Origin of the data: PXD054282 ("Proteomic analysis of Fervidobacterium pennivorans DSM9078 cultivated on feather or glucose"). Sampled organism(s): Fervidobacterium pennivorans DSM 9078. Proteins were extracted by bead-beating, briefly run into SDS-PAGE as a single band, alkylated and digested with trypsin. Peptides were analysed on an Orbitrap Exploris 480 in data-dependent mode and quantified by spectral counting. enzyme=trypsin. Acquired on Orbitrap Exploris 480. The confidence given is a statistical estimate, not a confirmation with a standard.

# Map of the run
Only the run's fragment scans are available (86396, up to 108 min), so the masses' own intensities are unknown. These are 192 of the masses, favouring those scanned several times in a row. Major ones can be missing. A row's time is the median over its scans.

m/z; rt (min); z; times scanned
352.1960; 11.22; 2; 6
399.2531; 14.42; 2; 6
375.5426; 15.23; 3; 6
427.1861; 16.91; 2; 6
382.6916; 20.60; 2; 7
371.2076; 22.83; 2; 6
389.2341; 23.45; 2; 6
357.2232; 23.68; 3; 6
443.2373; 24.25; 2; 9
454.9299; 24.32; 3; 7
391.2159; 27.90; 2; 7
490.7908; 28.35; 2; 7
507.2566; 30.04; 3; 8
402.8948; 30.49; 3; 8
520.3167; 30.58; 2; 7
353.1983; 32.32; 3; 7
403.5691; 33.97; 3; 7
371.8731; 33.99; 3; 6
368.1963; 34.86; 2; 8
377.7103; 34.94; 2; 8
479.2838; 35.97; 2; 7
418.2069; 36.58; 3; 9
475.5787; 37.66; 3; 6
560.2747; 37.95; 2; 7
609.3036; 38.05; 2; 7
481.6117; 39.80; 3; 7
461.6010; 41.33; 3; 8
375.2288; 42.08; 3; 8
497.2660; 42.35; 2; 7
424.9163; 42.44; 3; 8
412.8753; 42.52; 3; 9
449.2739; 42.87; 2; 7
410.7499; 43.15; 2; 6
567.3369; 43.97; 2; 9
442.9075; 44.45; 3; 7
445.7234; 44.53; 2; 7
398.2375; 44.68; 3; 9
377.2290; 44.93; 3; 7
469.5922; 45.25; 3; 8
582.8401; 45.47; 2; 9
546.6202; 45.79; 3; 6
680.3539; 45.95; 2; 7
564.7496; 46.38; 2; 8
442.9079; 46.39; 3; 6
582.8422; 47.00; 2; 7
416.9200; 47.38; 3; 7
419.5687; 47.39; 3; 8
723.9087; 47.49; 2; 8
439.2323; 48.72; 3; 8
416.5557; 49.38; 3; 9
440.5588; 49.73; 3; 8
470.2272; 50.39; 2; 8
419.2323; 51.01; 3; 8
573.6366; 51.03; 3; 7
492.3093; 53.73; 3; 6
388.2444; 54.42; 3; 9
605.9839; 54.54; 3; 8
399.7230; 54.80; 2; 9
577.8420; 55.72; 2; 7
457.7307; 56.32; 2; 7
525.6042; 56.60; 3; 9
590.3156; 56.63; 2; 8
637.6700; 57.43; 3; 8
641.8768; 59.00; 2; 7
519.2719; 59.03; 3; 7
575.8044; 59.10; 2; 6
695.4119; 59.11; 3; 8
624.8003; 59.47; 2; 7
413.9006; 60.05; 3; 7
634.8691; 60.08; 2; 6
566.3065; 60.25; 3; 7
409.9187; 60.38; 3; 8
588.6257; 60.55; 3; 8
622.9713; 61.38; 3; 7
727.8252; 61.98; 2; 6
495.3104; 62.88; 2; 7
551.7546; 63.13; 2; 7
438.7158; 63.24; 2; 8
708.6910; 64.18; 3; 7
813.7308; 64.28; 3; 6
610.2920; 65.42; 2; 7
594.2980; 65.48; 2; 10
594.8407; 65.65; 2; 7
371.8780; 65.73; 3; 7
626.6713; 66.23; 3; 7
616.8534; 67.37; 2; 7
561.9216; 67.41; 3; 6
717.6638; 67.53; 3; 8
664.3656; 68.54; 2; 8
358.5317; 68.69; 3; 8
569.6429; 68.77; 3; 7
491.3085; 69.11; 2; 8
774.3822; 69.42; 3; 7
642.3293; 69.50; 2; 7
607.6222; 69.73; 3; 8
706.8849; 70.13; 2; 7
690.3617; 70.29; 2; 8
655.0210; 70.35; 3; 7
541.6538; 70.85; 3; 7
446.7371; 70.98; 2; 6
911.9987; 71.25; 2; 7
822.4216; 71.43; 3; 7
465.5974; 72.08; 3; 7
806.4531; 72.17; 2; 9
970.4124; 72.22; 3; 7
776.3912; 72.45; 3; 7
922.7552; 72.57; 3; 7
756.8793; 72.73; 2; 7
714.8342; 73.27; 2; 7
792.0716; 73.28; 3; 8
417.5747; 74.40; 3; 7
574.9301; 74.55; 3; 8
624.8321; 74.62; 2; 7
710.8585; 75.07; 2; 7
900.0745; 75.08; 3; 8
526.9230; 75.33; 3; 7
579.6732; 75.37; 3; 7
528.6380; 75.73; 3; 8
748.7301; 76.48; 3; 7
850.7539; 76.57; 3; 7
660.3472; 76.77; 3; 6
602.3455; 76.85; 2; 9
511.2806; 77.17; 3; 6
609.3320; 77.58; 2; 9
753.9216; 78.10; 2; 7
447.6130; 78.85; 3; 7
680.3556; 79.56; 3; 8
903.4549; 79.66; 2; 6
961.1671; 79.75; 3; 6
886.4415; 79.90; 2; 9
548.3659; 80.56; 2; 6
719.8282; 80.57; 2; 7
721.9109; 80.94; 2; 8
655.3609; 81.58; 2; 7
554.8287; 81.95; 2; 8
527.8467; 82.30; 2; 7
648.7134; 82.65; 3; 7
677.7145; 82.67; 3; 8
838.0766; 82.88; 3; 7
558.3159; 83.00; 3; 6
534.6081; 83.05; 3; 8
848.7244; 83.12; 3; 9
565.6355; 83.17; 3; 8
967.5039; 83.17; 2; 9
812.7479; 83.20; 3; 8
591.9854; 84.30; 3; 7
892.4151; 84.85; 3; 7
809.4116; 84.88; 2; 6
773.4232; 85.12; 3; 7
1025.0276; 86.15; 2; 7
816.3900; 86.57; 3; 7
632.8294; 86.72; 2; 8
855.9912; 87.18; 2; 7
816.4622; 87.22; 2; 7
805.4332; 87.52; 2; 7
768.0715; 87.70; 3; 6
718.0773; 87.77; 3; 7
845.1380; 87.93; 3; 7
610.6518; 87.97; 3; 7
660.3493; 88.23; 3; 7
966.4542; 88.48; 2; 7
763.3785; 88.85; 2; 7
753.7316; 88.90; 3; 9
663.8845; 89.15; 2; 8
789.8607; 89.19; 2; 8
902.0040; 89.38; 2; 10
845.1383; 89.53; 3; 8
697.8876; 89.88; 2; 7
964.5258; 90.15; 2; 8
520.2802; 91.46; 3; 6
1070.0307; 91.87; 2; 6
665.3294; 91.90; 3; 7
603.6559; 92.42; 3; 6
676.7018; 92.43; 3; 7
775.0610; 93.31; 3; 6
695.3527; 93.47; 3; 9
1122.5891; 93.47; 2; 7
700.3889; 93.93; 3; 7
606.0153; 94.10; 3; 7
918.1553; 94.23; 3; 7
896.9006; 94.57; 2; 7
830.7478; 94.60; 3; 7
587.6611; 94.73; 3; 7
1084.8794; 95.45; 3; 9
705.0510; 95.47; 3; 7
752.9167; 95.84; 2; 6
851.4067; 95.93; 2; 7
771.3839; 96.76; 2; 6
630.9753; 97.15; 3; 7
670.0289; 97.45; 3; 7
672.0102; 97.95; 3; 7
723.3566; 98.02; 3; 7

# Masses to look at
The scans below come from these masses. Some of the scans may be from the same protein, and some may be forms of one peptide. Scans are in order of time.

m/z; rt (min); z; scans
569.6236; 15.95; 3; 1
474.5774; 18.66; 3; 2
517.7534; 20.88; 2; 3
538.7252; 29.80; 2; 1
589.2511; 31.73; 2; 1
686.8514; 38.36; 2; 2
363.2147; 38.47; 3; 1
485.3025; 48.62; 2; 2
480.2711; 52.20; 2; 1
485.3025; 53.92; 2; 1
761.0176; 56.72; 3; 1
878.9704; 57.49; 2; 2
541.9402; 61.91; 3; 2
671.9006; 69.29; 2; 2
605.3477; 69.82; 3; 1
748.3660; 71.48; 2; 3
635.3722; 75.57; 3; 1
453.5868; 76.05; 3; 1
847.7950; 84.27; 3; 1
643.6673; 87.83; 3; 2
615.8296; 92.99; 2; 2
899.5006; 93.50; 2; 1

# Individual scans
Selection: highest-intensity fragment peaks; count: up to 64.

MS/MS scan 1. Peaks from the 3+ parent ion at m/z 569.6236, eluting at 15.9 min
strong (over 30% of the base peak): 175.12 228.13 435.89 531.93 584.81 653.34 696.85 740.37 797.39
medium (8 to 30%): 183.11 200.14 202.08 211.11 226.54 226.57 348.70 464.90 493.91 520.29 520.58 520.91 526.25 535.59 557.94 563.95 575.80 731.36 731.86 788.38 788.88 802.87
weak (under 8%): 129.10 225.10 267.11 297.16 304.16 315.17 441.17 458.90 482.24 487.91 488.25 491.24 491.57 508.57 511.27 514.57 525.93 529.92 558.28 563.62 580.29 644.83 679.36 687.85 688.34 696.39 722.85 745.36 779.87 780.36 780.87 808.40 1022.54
Fragment matches: 175.12 y1 | 304.16 y2 | 696.39 y5 | 348.70 y5^2 | 520.29 y8^2 | 584.81 y9^2 | 653.34 y10^2 | 696.85 y11^2 | 464.90 y11^3 | 740.37 y12^2 | 493.91 y12^3 | 797.39 y13^2 | 531.93 y13^3 | 228.13 b2 | 315.17 b3 | 580.29 y4-17 | 808.40 y6-17 | 1022.54 y8-17 | 575.80 y9-18^2 | 644.83 y10-17^2 | 687.85 y11-18^2 | 688.34 y11-17^2 | 731.36 y12-18^2 | 731.86 y12-17^2 | 788.38 y13-18^2 | 788.88 y13-17^2 | 211.11 b2-17 | 297.16 b3-18 | 200.14 a2 | 563.62 prec-18^3 | 563.95 prec-17^3 | 202.08 internal NS | 225.10 internal SH | 267.11 internal HE | 441.17 internal SSHE
Suggested sequence: LNSSHETIEVHRER, 99%

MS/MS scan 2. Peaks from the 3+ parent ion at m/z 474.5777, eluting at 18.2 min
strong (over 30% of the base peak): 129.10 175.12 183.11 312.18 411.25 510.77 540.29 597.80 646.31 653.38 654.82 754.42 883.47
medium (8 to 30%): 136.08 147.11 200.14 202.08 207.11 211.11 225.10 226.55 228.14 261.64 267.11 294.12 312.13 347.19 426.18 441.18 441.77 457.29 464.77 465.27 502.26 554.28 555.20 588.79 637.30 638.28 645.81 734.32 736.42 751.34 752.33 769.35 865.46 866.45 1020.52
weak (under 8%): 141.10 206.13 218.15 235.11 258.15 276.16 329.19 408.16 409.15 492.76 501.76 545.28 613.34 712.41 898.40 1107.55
Against scan 1, this peptide measures about 285.14 Da lighter. The peaks in common include that scan's b2 and y1. Moved by the same mass, divided by the ion's charge: scan 1's y5 to 411.25 (y3 here), y5^2 to 206.13 (y3^2 here), y10^2 to 510.77 (y8^2 here), y11^2 to 554.28 (y9^2 here), y12^2 to 597.80 (y10^2 here).
Fragment matches: 175.12 y1 | 312.18 y2 | 411.25 y3 | 206.13 y3^2 | 540.29 y4 | 653.38 y5 | 754.42 y6 | 883.47 y7 | 1020.52 y8 | 510.77 y8^2 | 1107.55 y9 | 554.28 y9^2 | 597.80 y10^2 | 654.82 y11^2 | 228.14 b2 | 769.35 b7 | 261.64 y4-18^2 | 736.42 y6-18 | 865.46 y7-18 | 501.76 y8-18^2 | 545.28 y9-18^2 | 588.79 y10-18^2 | 645.81 y11-18^2 | 646.31 y11-17^2 | 211.11 b2-17 | 751.34 b7-18 | 752.33 b7-17 | 200.14 a2 | 202.08 internal NS | 225.10 internal SH | 267.11 internal HE | 294.12 internal SSH-18 | 312.13 internal SSH | 441.18 internal SSHE | 502.26 y8-18^2 M+1
Suggested sequence: LNSSHETIEVHR, 99%

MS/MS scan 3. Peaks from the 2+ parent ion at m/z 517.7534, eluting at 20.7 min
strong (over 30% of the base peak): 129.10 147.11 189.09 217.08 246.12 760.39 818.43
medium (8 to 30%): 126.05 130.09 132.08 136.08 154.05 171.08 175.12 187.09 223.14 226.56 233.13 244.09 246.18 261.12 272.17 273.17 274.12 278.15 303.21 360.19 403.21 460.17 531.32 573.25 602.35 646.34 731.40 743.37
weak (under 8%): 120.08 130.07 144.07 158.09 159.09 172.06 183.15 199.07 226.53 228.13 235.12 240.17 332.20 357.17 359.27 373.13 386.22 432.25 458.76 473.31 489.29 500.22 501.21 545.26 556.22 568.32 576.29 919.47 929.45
Fragment matches: 147.11 y1 | 246.18 y2 | 359.27 y3 | 473.31 y4 | 602.35 y5 | 731.40 y6 | 818.43 y7 | 217.08 b2 | 129.10 y1-18 | 130.09 y1-17 | 929.45 y8-18 | 199.07 b2-18 | 189.09 a2 | 373.13 internal EEN | 460.17 internal SEEN
Suggested sequence: SESEENIVK, 99%

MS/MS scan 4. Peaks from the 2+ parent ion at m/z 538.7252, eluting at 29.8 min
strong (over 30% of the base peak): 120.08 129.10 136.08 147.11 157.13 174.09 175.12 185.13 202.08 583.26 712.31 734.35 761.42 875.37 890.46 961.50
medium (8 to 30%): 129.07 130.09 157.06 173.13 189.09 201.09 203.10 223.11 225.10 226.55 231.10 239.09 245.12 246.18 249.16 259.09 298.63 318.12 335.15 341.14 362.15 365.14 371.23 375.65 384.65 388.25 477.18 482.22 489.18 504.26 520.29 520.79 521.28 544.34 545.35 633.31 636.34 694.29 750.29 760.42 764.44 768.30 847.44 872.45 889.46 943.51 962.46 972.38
Fragment matches: 175.12 y1 | 335.15 y2 | 482.22 y3 | 583.26 y4 | 712.31 y5 | 875.37 y6 | 202.08 b2 | 365.14 b3 | 318.12 y2-17 | 694.29 y5-18 | 174.09 a2 | 120.08 imm. F | 136.08 imm. Y
Suggested sequence: NSYETFC[Carbamidomethyl]R, 99%

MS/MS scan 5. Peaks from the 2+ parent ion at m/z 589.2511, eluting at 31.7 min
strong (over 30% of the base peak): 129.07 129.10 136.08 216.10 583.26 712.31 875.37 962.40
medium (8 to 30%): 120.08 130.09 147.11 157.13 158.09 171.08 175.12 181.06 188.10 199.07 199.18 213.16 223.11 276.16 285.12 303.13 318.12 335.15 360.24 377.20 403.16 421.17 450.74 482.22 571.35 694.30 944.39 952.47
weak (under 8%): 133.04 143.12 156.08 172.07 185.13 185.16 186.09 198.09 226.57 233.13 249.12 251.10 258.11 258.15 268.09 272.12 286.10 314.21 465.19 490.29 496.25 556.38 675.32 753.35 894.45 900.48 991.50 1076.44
Relative to scan 4, this peptide measures about 101.05 Da heavier. Shared peaks include that scan's y1, y2, y3, y4, y5 and y6. Moved by the same mass: scan 4's b2 to 303.13 (b3 here).
Fragment matches: 175.12 y1 | 335.15 y2 | 482.22 y3 | 583.26 y4 | 712.31 y5 | 875.37 y6 | 962.40 y7 | 1076.44 y8 | 216.10 b2 | 303.13 b3 | 158.09 y1-17 | 318.12 y2-17 | 465.19 y3-17 | 694.30 y5-18 | 944.39 y7-18 | 198.09 b2-18 | 199.07 b2-17 | 285.12 b3-18 | 286.10 b3-17 | 188.10 a2 | 223.11 internal SY-28 | 249.12 internal TF | 251.10 internal SY | 120.08 imm. F | 133.04 imm. C(cam) | 136.08 imm. Y
Suggested sequence: TNSYETFC[Carbamidomethyl]R, 99%

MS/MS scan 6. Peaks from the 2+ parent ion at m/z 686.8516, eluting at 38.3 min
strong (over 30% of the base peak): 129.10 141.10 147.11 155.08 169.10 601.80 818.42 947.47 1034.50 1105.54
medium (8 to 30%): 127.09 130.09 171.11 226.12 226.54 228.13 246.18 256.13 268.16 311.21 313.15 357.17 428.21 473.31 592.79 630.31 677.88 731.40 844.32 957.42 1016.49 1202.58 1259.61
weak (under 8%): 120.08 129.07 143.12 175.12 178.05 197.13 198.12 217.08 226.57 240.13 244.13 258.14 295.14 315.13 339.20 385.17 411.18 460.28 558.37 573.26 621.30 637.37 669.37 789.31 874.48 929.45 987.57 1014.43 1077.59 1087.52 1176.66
Compared with scan 3, this peptide measures about 338.20 Da heavier. Recurring here: that scan's y1, y2, y4 and y7.
Fragment matches: 147.11 y1 | 246.18 y2 | 473.31 y4 | 818.42 y7 | 947.47 y8 | 1034.50 y9 | 1105.54 y10 | 1202.58 y11 | 601.80 y11^2 | 1259.61 y12 | 630.31 y12^2 | 171.11 b2 | 268.16 b3 | 339.20 b4 | 1014.43 b10 | 129.10 y1-18 | 130.09 y1-17 | 929.45 y8-18 | 1016.49 y9-18 | 1087.52 y10-18 | 592.79 y11-18^2 | 621.30 y12-18^2 | 143.12 a2 | 127.09 internal GP-28 | 141.10 internal PA-28 | 155.08 internal GP | 169.10 internal PA | 217.08 internal SE | 226.12 internal GPA | 228.13 internal NI | 256.13 internal PAS | 313.15 internal GPAS | 357.17 internal ENI | 385.17 internal PASE
Suggested sequence: IGPASESEENIVK, 99%

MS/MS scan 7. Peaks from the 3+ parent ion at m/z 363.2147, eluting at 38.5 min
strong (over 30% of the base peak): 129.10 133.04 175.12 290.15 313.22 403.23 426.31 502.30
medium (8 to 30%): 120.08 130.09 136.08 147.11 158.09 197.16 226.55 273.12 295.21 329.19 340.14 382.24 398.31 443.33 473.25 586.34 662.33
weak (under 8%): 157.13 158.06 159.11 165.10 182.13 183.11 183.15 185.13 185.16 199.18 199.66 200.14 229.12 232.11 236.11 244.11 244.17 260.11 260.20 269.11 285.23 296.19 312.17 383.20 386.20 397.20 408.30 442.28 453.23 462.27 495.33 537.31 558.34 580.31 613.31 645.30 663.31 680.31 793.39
Fragment matches: 175.12 y1 | 290.15 y2 | 403.23 y3 | 502.30 y4 | 662.33 y5 | 200.14 b2 | 313.22 b3 | 426.31 b4 | 586.34 b5 | 158.09 y1-17 | 273.12 y2-17 | 386.20 y3-17 | 645.30 y5-17 | 182.13 b2-18 | 183.11 b2-17 | 295.21 b3-18 | 296.19 b3-17 | 408.30 b4-18 | 285.23 a3 | 398.31 a4 | 558.34 a5 | 157.13 internal AI-28 | 185.13 internal AI | 229.12 internal ID | 232.11 internal C[Carbamidomethyl]V-28 | 260.11 internal C[Carbamidomethyl]V | 133.04 imm. C(cam)
Suggested sequence: KAIIC[Carbamidomethyl]VIDR, 50%; else KAILC[Carbamidomethyl]VIDR, 50%

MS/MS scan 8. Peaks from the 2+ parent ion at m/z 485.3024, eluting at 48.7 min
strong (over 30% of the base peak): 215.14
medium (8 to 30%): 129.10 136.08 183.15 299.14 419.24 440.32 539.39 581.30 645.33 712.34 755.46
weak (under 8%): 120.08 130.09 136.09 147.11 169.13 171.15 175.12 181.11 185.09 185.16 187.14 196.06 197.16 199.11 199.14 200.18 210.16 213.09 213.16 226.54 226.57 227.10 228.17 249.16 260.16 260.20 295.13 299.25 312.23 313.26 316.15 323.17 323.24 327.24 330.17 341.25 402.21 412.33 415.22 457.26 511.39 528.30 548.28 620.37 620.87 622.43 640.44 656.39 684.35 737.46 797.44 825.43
Fragment matches: 147.11 y1 | 640.44 y6 | 755.46 y7 | 215.14 b2 | 330.17 b3 | 129.10 y1-18 | 130.09 y1-17 | 737.46 y7-18 | 187.14 a2
Suggested sequence: LTDIPIVAK, 75%

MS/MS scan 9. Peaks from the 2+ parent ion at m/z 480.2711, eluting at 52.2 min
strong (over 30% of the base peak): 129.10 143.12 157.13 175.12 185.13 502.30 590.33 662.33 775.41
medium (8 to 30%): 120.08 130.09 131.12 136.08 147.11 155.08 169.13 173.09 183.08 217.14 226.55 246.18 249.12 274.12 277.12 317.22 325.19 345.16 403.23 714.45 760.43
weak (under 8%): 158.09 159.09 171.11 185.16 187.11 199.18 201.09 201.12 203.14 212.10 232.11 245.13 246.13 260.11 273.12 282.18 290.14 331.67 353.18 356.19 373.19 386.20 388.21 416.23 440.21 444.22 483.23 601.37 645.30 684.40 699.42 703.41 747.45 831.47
Fragment matches: 175.12 y1 | 290.14 y2 | 403.23 y3 | 502.30 y4 | 662.33 y5 | 331.67 y5^2 | 775.41 y6 | 388.21 y6^2 | 185.13 b2 | 158.09 y1-17 | 273.12 y2-17 | 386.20 y3-17 | 645.30 y5-17 | 157.13 a2 | 232.11 internal C[Carbamidomethyl]V-28 | 246.13 internal IC[Carbamidomethyl]-28 | 260.11 internal C[Carbamidomethyl]V | 274.12 internal IC[Carbamidomethyl] | 373.19 internal IC[Carbamidomethyl]V
Suggested sequence: AIIC[Carbamidomethyl]VIDR, 50%; else AILC[Carbamidomethyl]VIDR, 50%

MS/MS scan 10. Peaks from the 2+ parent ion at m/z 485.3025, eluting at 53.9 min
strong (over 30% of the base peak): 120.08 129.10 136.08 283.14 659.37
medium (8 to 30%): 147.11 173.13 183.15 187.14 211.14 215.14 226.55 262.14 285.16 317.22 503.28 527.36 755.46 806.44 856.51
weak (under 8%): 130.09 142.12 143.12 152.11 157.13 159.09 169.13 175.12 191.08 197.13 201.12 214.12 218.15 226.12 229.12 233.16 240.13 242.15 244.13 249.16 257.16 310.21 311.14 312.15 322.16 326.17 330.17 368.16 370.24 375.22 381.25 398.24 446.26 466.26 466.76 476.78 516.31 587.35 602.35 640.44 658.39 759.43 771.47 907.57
Fragment matches: 147.11 y1 | 218.15 y2 | 317.22 y3 | 527.36 y5 | 640.44 y6 | 755.46 y7 | 856.51 y8 | 215.14 b2 | 330.17 b3 | 129.10 y1-18 | 130.09 y1-17 | 201.12 y2-17 | 197.13 b2-18 | 312.15 b3-18 | 187.14 a2 | 310.21 internal PIV | 326.17 internal DIP
Suggested sequence: LTDIPIVAK, 99%
Apparently also in the isolation window: QAIAALIDR [z=2] - 175.12 y1 | 516.31 y4 | 587.35 y5 | 658.39 y6 | 771.47 y7

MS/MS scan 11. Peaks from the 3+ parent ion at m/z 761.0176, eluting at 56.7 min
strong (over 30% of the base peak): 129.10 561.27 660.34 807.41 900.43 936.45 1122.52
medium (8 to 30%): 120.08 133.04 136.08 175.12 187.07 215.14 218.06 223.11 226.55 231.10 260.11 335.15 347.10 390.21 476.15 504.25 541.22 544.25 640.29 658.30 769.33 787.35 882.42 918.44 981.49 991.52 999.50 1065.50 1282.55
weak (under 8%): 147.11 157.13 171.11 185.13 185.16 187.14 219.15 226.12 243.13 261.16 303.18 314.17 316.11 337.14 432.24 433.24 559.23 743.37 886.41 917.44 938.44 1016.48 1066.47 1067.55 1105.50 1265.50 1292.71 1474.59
Fragment matches: 175.12 y1 | 303.18 y2 | 390.21 y3 | 504.25 y4 | 561.27 y5 | 660.34 y6 | 807.41 y7 | 936.45 y8 | 1065.50 y9 | 1122.52 y10 | 1282.55 y11 | 658.30 b6 | 787.35 b7 | 900.43 b8 | 999.50 b9 | 544.25 y5-17 | 918.44 y8-18 | 541.22 b5-18 | 640.29 b6-18 | 769.33 b7-18 | 882.42 b8-18 | 981.49 b9-18 | 187.07 internal GE | 215.14 internal EI-28 | 218.06 internal C[Carbamidomethyl]G | 243.13 internal EI | 260.11 internal VC[Carbamidomethyl] | 316.11 internal GEE | 347.10 internal C[Carbamidomethyl]GE | 476.15 internal C[Carbamidomethyl]GEE | 120.08 imm. F | 133.04 imm. C(cam)
Suggested sequence: EDGKEVEIVC[Carbamidomethyl]GEEFVGNSQR, 99%

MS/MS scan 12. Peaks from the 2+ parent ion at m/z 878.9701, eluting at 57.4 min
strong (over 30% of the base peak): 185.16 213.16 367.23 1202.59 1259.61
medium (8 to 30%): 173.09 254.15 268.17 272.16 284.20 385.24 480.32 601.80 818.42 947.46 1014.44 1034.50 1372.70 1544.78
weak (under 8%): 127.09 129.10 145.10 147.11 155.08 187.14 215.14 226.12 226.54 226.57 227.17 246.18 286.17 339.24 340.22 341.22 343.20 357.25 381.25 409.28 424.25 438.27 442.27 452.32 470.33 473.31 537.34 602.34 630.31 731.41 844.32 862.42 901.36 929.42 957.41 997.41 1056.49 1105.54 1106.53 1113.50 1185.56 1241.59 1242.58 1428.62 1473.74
Against scan 6, this peptide measures about 384.24 Da heavier. Shared peaks include scan 6's y7, y8, y9, y10, y11, y11^2, y12 and y12^2.
Fragment matches: 147.11 y1 | 246.18 y2 | 473.31 y4 | 818.42 y7 | 947.46 y8 | 1034.50 y9 | 1105.54 y10 | 1202.59 y11 | 601.80 y11^2 | 1259.61 y12 | 630.31 y12^2 | 1372.70 y13 | 1473.74 y14 | 1544.78 y15 | 213.16 b2 | 284.20 b3 | 385.24 b4 | 129.10 y1-18 | 1185.56 y11-17 | 1241.59 y12-18 | 1242.58 y12-17 | 367.23 b4-18 | 480.32 b5-18 | 537.34 b6-18 | 185.16 a2 | 357.25 a4 | 127.09 internal GP-28 | 145.10 internal AT-28 | 155.08 internal GP | 173.09 internal AT | 187.14 internal TI-28 | 215.14 internal TI | 226.12 internal GPA | 254.15 internal VAT-18 | 268.17 internal IGP | 272.16 internal VAT | 286.17 internal ATI | 343.20 internal ATIG
Suggested sequence: IVATIGPASESEENIVK, 99%

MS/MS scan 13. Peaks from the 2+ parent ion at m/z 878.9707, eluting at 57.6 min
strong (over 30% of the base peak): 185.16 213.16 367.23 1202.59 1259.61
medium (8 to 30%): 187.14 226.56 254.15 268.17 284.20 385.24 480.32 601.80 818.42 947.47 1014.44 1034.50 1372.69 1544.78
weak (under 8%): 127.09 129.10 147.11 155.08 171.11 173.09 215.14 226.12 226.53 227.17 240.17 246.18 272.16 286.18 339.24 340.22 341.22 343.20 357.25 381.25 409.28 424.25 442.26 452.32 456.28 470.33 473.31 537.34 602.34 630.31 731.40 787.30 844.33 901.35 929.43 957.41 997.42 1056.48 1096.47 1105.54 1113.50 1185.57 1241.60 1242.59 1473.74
The same precursor as scan 12 and at about the same time. Recurring here: scan 12's y10, y11, y11^2, y12, y12^2, y13, y14 and y15.
Fragment matches: 147.11 y1 | 246.18 y2 | 473.31 y4 | 818.42 y7 | 947.47 y8 | 1034.50 y9 | 1105.54 y10 | 1202.59 y11 | 601.80 y11^2 | 1259.61 y12 | 630.31 y12^2 | 1372.69 y13 | 1473.74 y14 | 1544.78 y15 | 213.16 b2 | 284.20 b3 | 385.24 b4 | 129.10 y1-18 | 456.28 y4-17 | 1185.57 y11-17 | 1241.60 y12-18 | 1242.59 y12-17 | 367.23 b4-18 | 480.32 b5-18 | 537.34 b6-18 | 185.16 a2 | 357.25 a4 | 127.09 internal GP-28 | 155.08 internal GP | 171.11 internal VA | 173.09 internal AT | 187.14 internal TI-28 | 215.14 internal TI | 226.12 internal GPA | 254.15 internal VAT-18 | 268.17 internal IGP | 272.16 internal VAT | 286.18 internal ATI | 343.20 internal ATIG
Suggested sequence: IVATIGPASESEENIVK, 99%

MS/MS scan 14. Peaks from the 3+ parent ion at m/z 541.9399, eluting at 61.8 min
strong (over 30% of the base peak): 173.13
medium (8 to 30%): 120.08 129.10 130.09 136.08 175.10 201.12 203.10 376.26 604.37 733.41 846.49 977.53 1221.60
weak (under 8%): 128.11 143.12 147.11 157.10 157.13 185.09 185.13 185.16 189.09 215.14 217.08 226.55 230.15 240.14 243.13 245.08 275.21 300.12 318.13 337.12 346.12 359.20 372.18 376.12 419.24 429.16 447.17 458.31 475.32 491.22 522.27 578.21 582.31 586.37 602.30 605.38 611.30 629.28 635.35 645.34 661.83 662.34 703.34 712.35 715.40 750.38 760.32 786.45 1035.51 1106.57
Fragment matches: 147.11 y1 | 275.21 y2 | 376.26 y3 | 475.32 y4 | 604.37 y5 | 733.41 y6 | 846.49 y7 | 977.53 y8 | 1106.57 y9 | 1221.60 y10 | 611.30 y10^2 | 661.83 y11^2 | 712.35 y12^2 | 201.12 b2 | 129.10 y1-18 | 130.09 y1-17 | 715.40 y6-18 | 602.30 y10-18^2 | 703.34 y12-18^2 | 629.28 b6-18 | 760.32 b7-18 | 173.13 a2 | 185.09 internal TT-18 | 189.09 internal TD-28 | 203.10 internal TT | 215.14 internal LT | 217.08 internal TD | 230.15 internal TK | 243.13 internal IE | 245.08 internal DE | 300.12 internal TTD-18 | 318.13 internal TTD | 346.12 internal TDE | 372.18 internal IEE | 376.12 internal DEM | 447.17 internal TTDE
Suggested sequence: SLTTDEMIEEVTKK, 90%
Apparently also in the isolation window: LAFEKGEVDIYSPR [z=3] - 185.13 b2 | 359.20 y3 | 522.27 y4 | 635.35 y5 | 750.38 y6 | 1035.51 y9

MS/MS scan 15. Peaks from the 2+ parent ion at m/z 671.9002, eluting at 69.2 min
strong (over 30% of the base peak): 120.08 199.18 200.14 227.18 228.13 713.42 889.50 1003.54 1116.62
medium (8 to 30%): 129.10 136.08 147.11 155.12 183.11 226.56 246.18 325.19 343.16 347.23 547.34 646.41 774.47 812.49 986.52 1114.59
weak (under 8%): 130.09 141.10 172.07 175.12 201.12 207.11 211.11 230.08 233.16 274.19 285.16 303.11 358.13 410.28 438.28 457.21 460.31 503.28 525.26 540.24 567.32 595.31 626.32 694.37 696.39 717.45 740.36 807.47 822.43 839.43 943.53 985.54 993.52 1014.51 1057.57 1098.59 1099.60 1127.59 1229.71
Fragment matches: 147.11 y1 | 246.18 y2 | 347.23 y3 | 460.31 y4 | 547.34 y5 | 646.41 y6 | 717.45 y7 | 774.47 y8 | 889.50 y9 | 1003.54 y10 | 1116.62 y11 | 1229.71 y12 | 227.18 b2 | 129.10 y1-18 | 130.09 y1-17 | 985.54 y10-18 | 986.52 y10-17 | 1099.60 y11-17 | 199.18 a2 | 183.11 internal SL-18 | 200.14 internal IN-28 | 201.12 internal SL | 228.13 internal IN | 230.08 internal ND | 343.16 internal IND | 358.13 internal NDGA
Suggested sequence: ILINDGAVSLTVK, 99%

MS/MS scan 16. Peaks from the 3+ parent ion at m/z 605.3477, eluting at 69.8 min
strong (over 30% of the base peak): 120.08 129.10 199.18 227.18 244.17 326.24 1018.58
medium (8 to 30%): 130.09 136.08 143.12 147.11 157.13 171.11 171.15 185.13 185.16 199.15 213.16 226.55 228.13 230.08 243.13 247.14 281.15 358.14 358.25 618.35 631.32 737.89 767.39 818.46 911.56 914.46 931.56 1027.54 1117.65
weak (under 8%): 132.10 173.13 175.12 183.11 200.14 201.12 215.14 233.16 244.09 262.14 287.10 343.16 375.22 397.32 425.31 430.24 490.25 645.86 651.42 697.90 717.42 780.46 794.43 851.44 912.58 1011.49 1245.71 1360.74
Compared with scan 15, the neutral mass is about 471.24 Da heavier. The peaks in common include that scan's b2 and y1. Moved by the same mass: scan 15's y2 to 717.42 (y6 here), y3 to 818.46 (y7 here), y5 to 1018.58 (y9 here), y6 to 1117.65 (y10 here), y8 to 1245.71 (y12 here).
Fragment matches: 147.11 y1 | 262.14 y2 | 375.22 y3 | 490.25 y4 | 618.35 y5 | 717.42 y6 | 818.46 y7 | 1018.58 y9 | 1117.65 y10 | 1245.71 y12 | 1360.74 y13 | 737.89 y14^2 | 794.43 y15^2 | 227.18 b2 | 129.10 y1-18 | 130.09 y1-17 | 199.18 a2 | 228.13 internal GAV | 244.09 internal DGA | 287.10 internal NDG | 343.16 internal IND | 358.14 internal NDGA
Suggested sequence: ILINDGAVSLTVKDIDK, 99%

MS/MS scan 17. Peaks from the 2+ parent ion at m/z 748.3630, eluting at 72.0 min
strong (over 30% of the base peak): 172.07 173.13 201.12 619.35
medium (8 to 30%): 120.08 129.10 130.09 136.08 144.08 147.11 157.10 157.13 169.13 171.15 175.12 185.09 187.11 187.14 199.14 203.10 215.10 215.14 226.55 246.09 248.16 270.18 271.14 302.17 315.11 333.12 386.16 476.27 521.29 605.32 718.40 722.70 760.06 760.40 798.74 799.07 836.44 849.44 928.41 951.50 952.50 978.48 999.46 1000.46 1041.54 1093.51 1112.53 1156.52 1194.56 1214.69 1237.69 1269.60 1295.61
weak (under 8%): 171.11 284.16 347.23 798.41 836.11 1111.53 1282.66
Relative to scan 14, the neutral mass is about 128.09 Da lighter. The peaks in common include that scan's b2 and y1. Shifted by that mass: that scan's y4 to 347.23 (y3 here), y5 to 476.27 (y4 here), y6 to 605.32 (y5 here), y7 to 718.40 (y6 here), y8 to 849.44 (y7 here).
Fragment matches: 147.11 y1 | 248.16 y2 | 347.23 y3 | 476.27 y4 | 605.32 y5 | 718.40 y6 | 849.44 y7 | 978.48 y8 | 1093.51 y9 | 1194.56 y10 | 1295.61 y11 | 201.12 b2 | 302.17 b3 | 129.10 y1-18 | 130.09 y1-17 | 284.16 b3-18 | 173.13 a2
Suggested sequence: SLTTDEMIEEVTK, 99%

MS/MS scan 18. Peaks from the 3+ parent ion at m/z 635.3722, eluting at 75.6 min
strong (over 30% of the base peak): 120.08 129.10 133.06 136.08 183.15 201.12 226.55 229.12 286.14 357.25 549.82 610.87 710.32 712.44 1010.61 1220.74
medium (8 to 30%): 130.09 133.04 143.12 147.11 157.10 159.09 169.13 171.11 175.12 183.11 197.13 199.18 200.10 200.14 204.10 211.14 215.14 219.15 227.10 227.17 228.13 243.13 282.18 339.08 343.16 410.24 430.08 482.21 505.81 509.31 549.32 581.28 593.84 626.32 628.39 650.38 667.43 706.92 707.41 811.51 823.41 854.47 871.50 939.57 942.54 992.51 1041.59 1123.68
Fragment matches: 175.12 y1 | 712.44 y6 | 811.51 y7 | 939.57 y8 | 1010.61 y9 | 505.81 y9^2 | 1123.68 y10 | 1220.74 y11 | 610.87 y11^2 | 667.43 y12^2 | 286.14 b3 | 343.16 b4 | 282.18 internal PIA | 410.24 internal PIAQ | 509.31 internal PIAQV
Suggested sequence: GDLGVEIPIAQVPIAQKR, 99%

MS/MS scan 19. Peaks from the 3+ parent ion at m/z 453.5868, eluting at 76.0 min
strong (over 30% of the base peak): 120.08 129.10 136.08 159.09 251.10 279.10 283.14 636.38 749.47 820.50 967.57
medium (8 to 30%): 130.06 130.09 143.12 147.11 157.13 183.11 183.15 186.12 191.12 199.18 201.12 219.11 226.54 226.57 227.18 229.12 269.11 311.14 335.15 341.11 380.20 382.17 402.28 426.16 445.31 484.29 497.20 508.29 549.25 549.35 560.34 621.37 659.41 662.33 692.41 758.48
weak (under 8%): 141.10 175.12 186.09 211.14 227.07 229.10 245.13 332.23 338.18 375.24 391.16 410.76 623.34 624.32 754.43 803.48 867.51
Fragment matches: 147.11 y1 | 402.28 y3 | 549.35 y4 | 636.38 y5 | 749.47 y6 | 375.24 y6^2 | 820.50 y7 | 410.76 y7^2 | 967.57 y8 | 484.29 y8^2 | 623.34 y10^2 | 129.10 y1-18 | 130.09 y1-17 | 803.48 y7-17 | 201.12 a2 | 426.16 internal DYF | 497.20 internal DYFA | 120.08 imm. F | 136.08 imm. Y
Suggested sequence: IDYFALSFVRK, 99%

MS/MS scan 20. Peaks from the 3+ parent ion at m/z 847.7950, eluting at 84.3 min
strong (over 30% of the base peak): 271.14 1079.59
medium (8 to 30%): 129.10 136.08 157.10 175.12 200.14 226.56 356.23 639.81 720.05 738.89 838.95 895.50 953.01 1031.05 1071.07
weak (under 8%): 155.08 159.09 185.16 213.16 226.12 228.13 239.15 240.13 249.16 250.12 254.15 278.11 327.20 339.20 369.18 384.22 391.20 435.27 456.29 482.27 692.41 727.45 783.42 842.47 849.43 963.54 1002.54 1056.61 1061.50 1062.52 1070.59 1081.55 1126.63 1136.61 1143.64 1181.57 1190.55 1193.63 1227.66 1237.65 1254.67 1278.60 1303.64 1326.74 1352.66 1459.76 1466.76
Fragment matches: 175.12 y1 | 435.27 y3 | 692.41 y5 | 963.54 y7 | 482.27 y7^2 | 738.89 y12^2 | 838.95 y14^2 | 895.50 y15^2 | 953.01 y16^2 | 1002.54 y17^2 | 1031.05 y18^2 | 1079.59 y19^2 | 157.10 b2 | 271.14 b3 | 384.22 b4 | 1459.76 y12-17 | 1071.07 y19-17^2 | 129.10 a2 | 356.23 a4 | 155.08 internal PG | 200.14 internal NL-28 | 228.13 internal NL | 254.15 internal PGV | 327.20 internal VNL | 369.18 internal PGVD
Suggested sequence: GVNLPGVDISIPSITDRDKEFIR, 99%

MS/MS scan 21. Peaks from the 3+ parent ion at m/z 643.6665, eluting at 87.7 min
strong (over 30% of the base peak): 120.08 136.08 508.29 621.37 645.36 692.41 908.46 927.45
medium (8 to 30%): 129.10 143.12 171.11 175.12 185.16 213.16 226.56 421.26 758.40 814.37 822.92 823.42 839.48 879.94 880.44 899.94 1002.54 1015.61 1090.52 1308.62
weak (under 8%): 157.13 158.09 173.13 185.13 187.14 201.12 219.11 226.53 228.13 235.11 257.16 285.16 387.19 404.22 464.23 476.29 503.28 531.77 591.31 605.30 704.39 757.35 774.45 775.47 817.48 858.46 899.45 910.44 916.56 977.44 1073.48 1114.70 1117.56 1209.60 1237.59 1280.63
Fragment matches: 175.12 y1 | 421.26 y3 | 508.29 y4 | 621.37 y5 | 692.41 y6 | 839.48 y7 | 1002.54 y8 | 1117.56 y9 | 758.40 y12^2 | 822.92 y13^2 | 879.94 y14^2 | 908.46 y15^2 | 171.11 b2 | 285.16 b3 | 927.45 b8 | 464.23 b8^2 | 1090.52 b9 | 1237.59 b10 | 1308.62 b11 | 158.09 y1-17 | 899.45 y15-18^2 | 899.94 y15-17^2 | 1073.48 b9-17 | 143.12 a2 | 257.16 a3 | 1280.63 a11 | 173.13 internal LS-28 | 201.12 internal LS | 219.11 internal FA | 235.11 internal SF | 120.08 imm. F | 136.08 imm. Y | 823.42 y13^2 M+1 | 880.44 y14^2 M+1
Suggested sequence: LGNEERIDYFALSFVR, 99%
Apparently also in the isolation window: LVEYGNHVVVLLDSLTR [z=3] - 213.16 b2 | 476.29 y4 | 591.31 y5 | 704.39 y6 | 817.48 y7 | 1015.61 y9

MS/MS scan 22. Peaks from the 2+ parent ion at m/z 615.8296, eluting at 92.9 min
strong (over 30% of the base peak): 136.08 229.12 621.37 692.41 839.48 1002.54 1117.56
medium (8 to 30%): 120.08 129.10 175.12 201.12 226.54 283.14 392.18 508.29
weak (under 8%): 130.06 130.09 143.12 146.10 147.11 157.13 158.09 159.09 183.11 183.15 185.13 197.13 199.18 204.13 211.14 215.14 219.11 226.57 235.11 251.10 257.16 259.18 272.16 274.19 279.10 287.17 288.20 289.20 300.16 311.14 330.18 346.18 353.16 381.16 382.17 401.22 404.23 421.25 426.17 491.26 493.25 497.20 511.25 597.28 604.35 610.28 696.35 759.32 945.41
Compared with scan 19, the neutral mass is about 128.09 Da lighter. Moved by the same mass: scan 19's y3 to 274.19 (y2 here), y4 to 421.25 (y3 here), y5 to 508.29 (y4 here), y6 to 621.37 (y5 here), y7 to 692.41 (y6 here).
Fragment matches: 175.12 y1 | 274.19 y2 | 421.25 y3 | 508.29 y4 | 621.37 y5 | 692.41 y6 | 839.48 y7 | 1002.54 y8 | 1117.56 y9 | 229.12 b2 | 392.18 b3 | 610.28 b5 | 158.09 y1-17 | 257.16 y2-17 | 404.23 y3-17 | 491.26 y4-17 | 604.35 y5-17 | 201.12 a2 | 157.13 internal AL-28 | 185.13 internal AL | 219.11 internal FA | 235.11 internal SF | 251.10 internal DY-28 | 272.16 internal ALS | 279.10 internal DY | 283.14 internal YF-28 | 311.14 internal YF | 382.17 internal YFA | 426.17 internal DYF | 497.20 internal DYFA | 120.08 imm. F | 136.08 imm. Y
Suggested sequence: IDYFALSFVR, 99%

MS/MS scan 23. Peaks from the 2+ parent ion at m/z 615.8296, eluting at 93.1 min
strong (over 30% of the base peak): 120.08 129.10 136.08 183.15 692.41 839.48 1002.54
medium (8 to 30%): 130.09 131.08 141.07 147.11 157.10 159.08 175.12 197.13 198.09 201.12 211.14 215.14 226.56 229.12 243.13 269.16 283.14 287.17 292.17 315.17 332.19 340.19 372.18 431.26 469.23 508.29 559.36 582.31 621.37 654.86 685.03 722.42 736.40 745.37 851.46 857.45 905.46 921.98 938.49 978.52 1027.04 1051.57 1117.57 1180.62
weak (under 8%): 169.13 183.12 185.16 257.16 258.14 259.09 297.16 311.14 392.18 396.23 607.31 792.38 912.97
The same precursor as scan 22 and at about the same time. Recurring here: scan 22's b3, y1, y4, y5, y6, y7, y8 and y9.
Fragment matches: 175.12 y1 | 508.29 y4 | 621.37 y5 | 692.41 y6 | 839.48 y7 | 1002.54 y8 | 1117.57 y9 | 229.12 b2 | 392.18 b3 | 257.16 y2-17 | 201.12 a2 | 607.31 prec-17^2 | 120.08 imm. F | 136.08 imm. Y
Suggested sequence: IDYFALSFVR, 99%

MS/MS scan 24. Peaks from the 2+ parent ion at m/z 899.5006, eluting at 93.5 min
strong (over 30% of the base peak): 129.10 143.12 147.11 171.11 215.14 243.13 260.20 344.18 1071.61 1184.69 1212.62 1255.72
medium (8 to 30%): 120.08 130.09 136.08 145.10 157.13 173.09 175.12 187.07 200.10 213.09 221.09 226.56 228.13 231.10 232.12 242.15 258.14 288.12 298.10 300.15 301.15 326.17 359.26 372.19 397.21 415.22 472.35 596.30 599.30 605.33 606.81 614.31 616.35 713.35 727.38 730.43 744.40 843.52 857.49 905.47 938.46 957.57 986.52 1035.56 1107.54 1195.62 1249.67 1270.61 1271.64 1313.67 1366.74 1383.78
Fragment matches: 147.11 y1 | 260.20 y2 | 359.26 y3 | 472.35 y4 | 730.43 y6 | 843.52 y7 | 957.57 y8 | 1071.61 y9 | 1184.69 y10 | 1255.72 y11 | 1383.78 y12 | 243.13 b2 | 344.18 b3 | 415.22 b4 | 614.31 b6 | 129.10 y1-18 | 130.09 y1-17 | 1366.74 y12-17 | 326.17 b3-18 | 397.21 b4-18 | 596.30 b6-18 | 938.46 b9-17 | 215.14 a2 | 145.10 internal TA-28 | 173.09 internal TA | 200.10 internal AQ | 213.09 internal ET-18 | 228.13 internal LN | 231.10 internal ET | 301.15 internal TAQ | 372.19 internal TAQA
Suggested sequence: IETAQALNNLEEIVIK, 99%

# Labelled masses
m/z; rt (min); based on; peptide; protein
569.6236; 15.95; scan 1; LNSSHETIEVHRER; Pyruvate kinase (H9UCW0)
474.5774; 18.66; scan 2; LNSSHETIEVHR; Pyruvate kinase (H9UCW0)
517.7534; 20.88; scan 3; SESEENIVK; Pyruvate kinase (H9UCW0)
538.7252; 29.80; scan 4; NSYETFC[Carbamidomethyl]R; Pyruvate kinase (H9UCW0)
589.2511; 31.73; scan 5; TNSYETFC[Carbamidomethyl]R; Pyruvate kinase (H9UCW0)
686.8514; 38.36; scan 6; IGPASESEENIVK; Pyruvate kinase (H9UCW0)
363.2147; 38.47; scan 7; KAIIC[Carbamidomethyl]VIDR (I or L uncertain); Pyruvate kinase (H9UCW0)
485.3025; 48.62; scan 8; LTDIPIVAK (uncertain); Pyruvate kinase (H9UCW0), if the peptide is right
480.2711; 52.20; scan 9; AIIC[Carbamidomethyl]VIDR (I or L uncertain); Pyruvate kinase (H9UCW0)
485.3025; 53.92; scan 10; LTDIPIVAK; Pyruvate kinase (H9UCW0)
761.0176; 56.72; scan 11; EDGKEVEIVC[Carbamidomethyl]GEEFVGNSQR; Pyruvate kinase (H9UCW0)
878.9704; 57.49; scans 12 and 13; IVATIGPASESEENIVK; Pyruvate kinase (H9UCW0)
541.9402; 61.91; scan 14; SLTTDEMIEEVTKK; Pyruvate kinase (H9UCW0)
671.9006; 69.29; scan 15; ILINDGAVSLTVK; Pyruvate kinase (H9UCW0)
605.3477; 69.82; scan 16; ILINDGAVSLTVKDIDK; Pyruvate kinase (H9UCW0)
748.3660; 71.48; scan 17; SLTTDEMIEEVTK; Pyruvate kinase (H9UCW0)
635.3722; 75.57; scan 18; GDLGVEIPIAQVPIAQKR; Pyruvate kinase (H9UCW0)
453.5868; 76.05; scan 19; IDYFALSFVRK; Pyruvate kinase (H9UCW0)
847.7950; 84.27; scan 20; GVNLPGVDISIPSITDRDKEFIR; Pyruvate kinase (H9UCW0)
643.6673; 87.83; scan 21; LGNEERIDYFALSFVR; Pyruvate kinase (H9UCW0)
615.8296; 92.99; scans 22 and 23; IDYFALSFVR; Pyruvate kinase (H9UCW0)
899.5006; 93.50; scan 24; IETAQALNNLEEIVIK; Pyruvate kinase (H9UCW0)

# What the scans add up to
- Scans 1, 2, 3, 4, 5, 6, 7, 9, 10, 11, 12, 13, 14, 15, 16, 17, 18, 19, 20, 21, 22, 23 and 24: 21 peptides of Pyruvate kinase (Ferpe_1273, H9UCW0). These scans cover residues 6-22, 33-46, 84-103, 121-137, 140-148, 157-196, 206-230, 239-256, 399-407 and 422-435 of its 471 residues. Scan 8 may belong here too.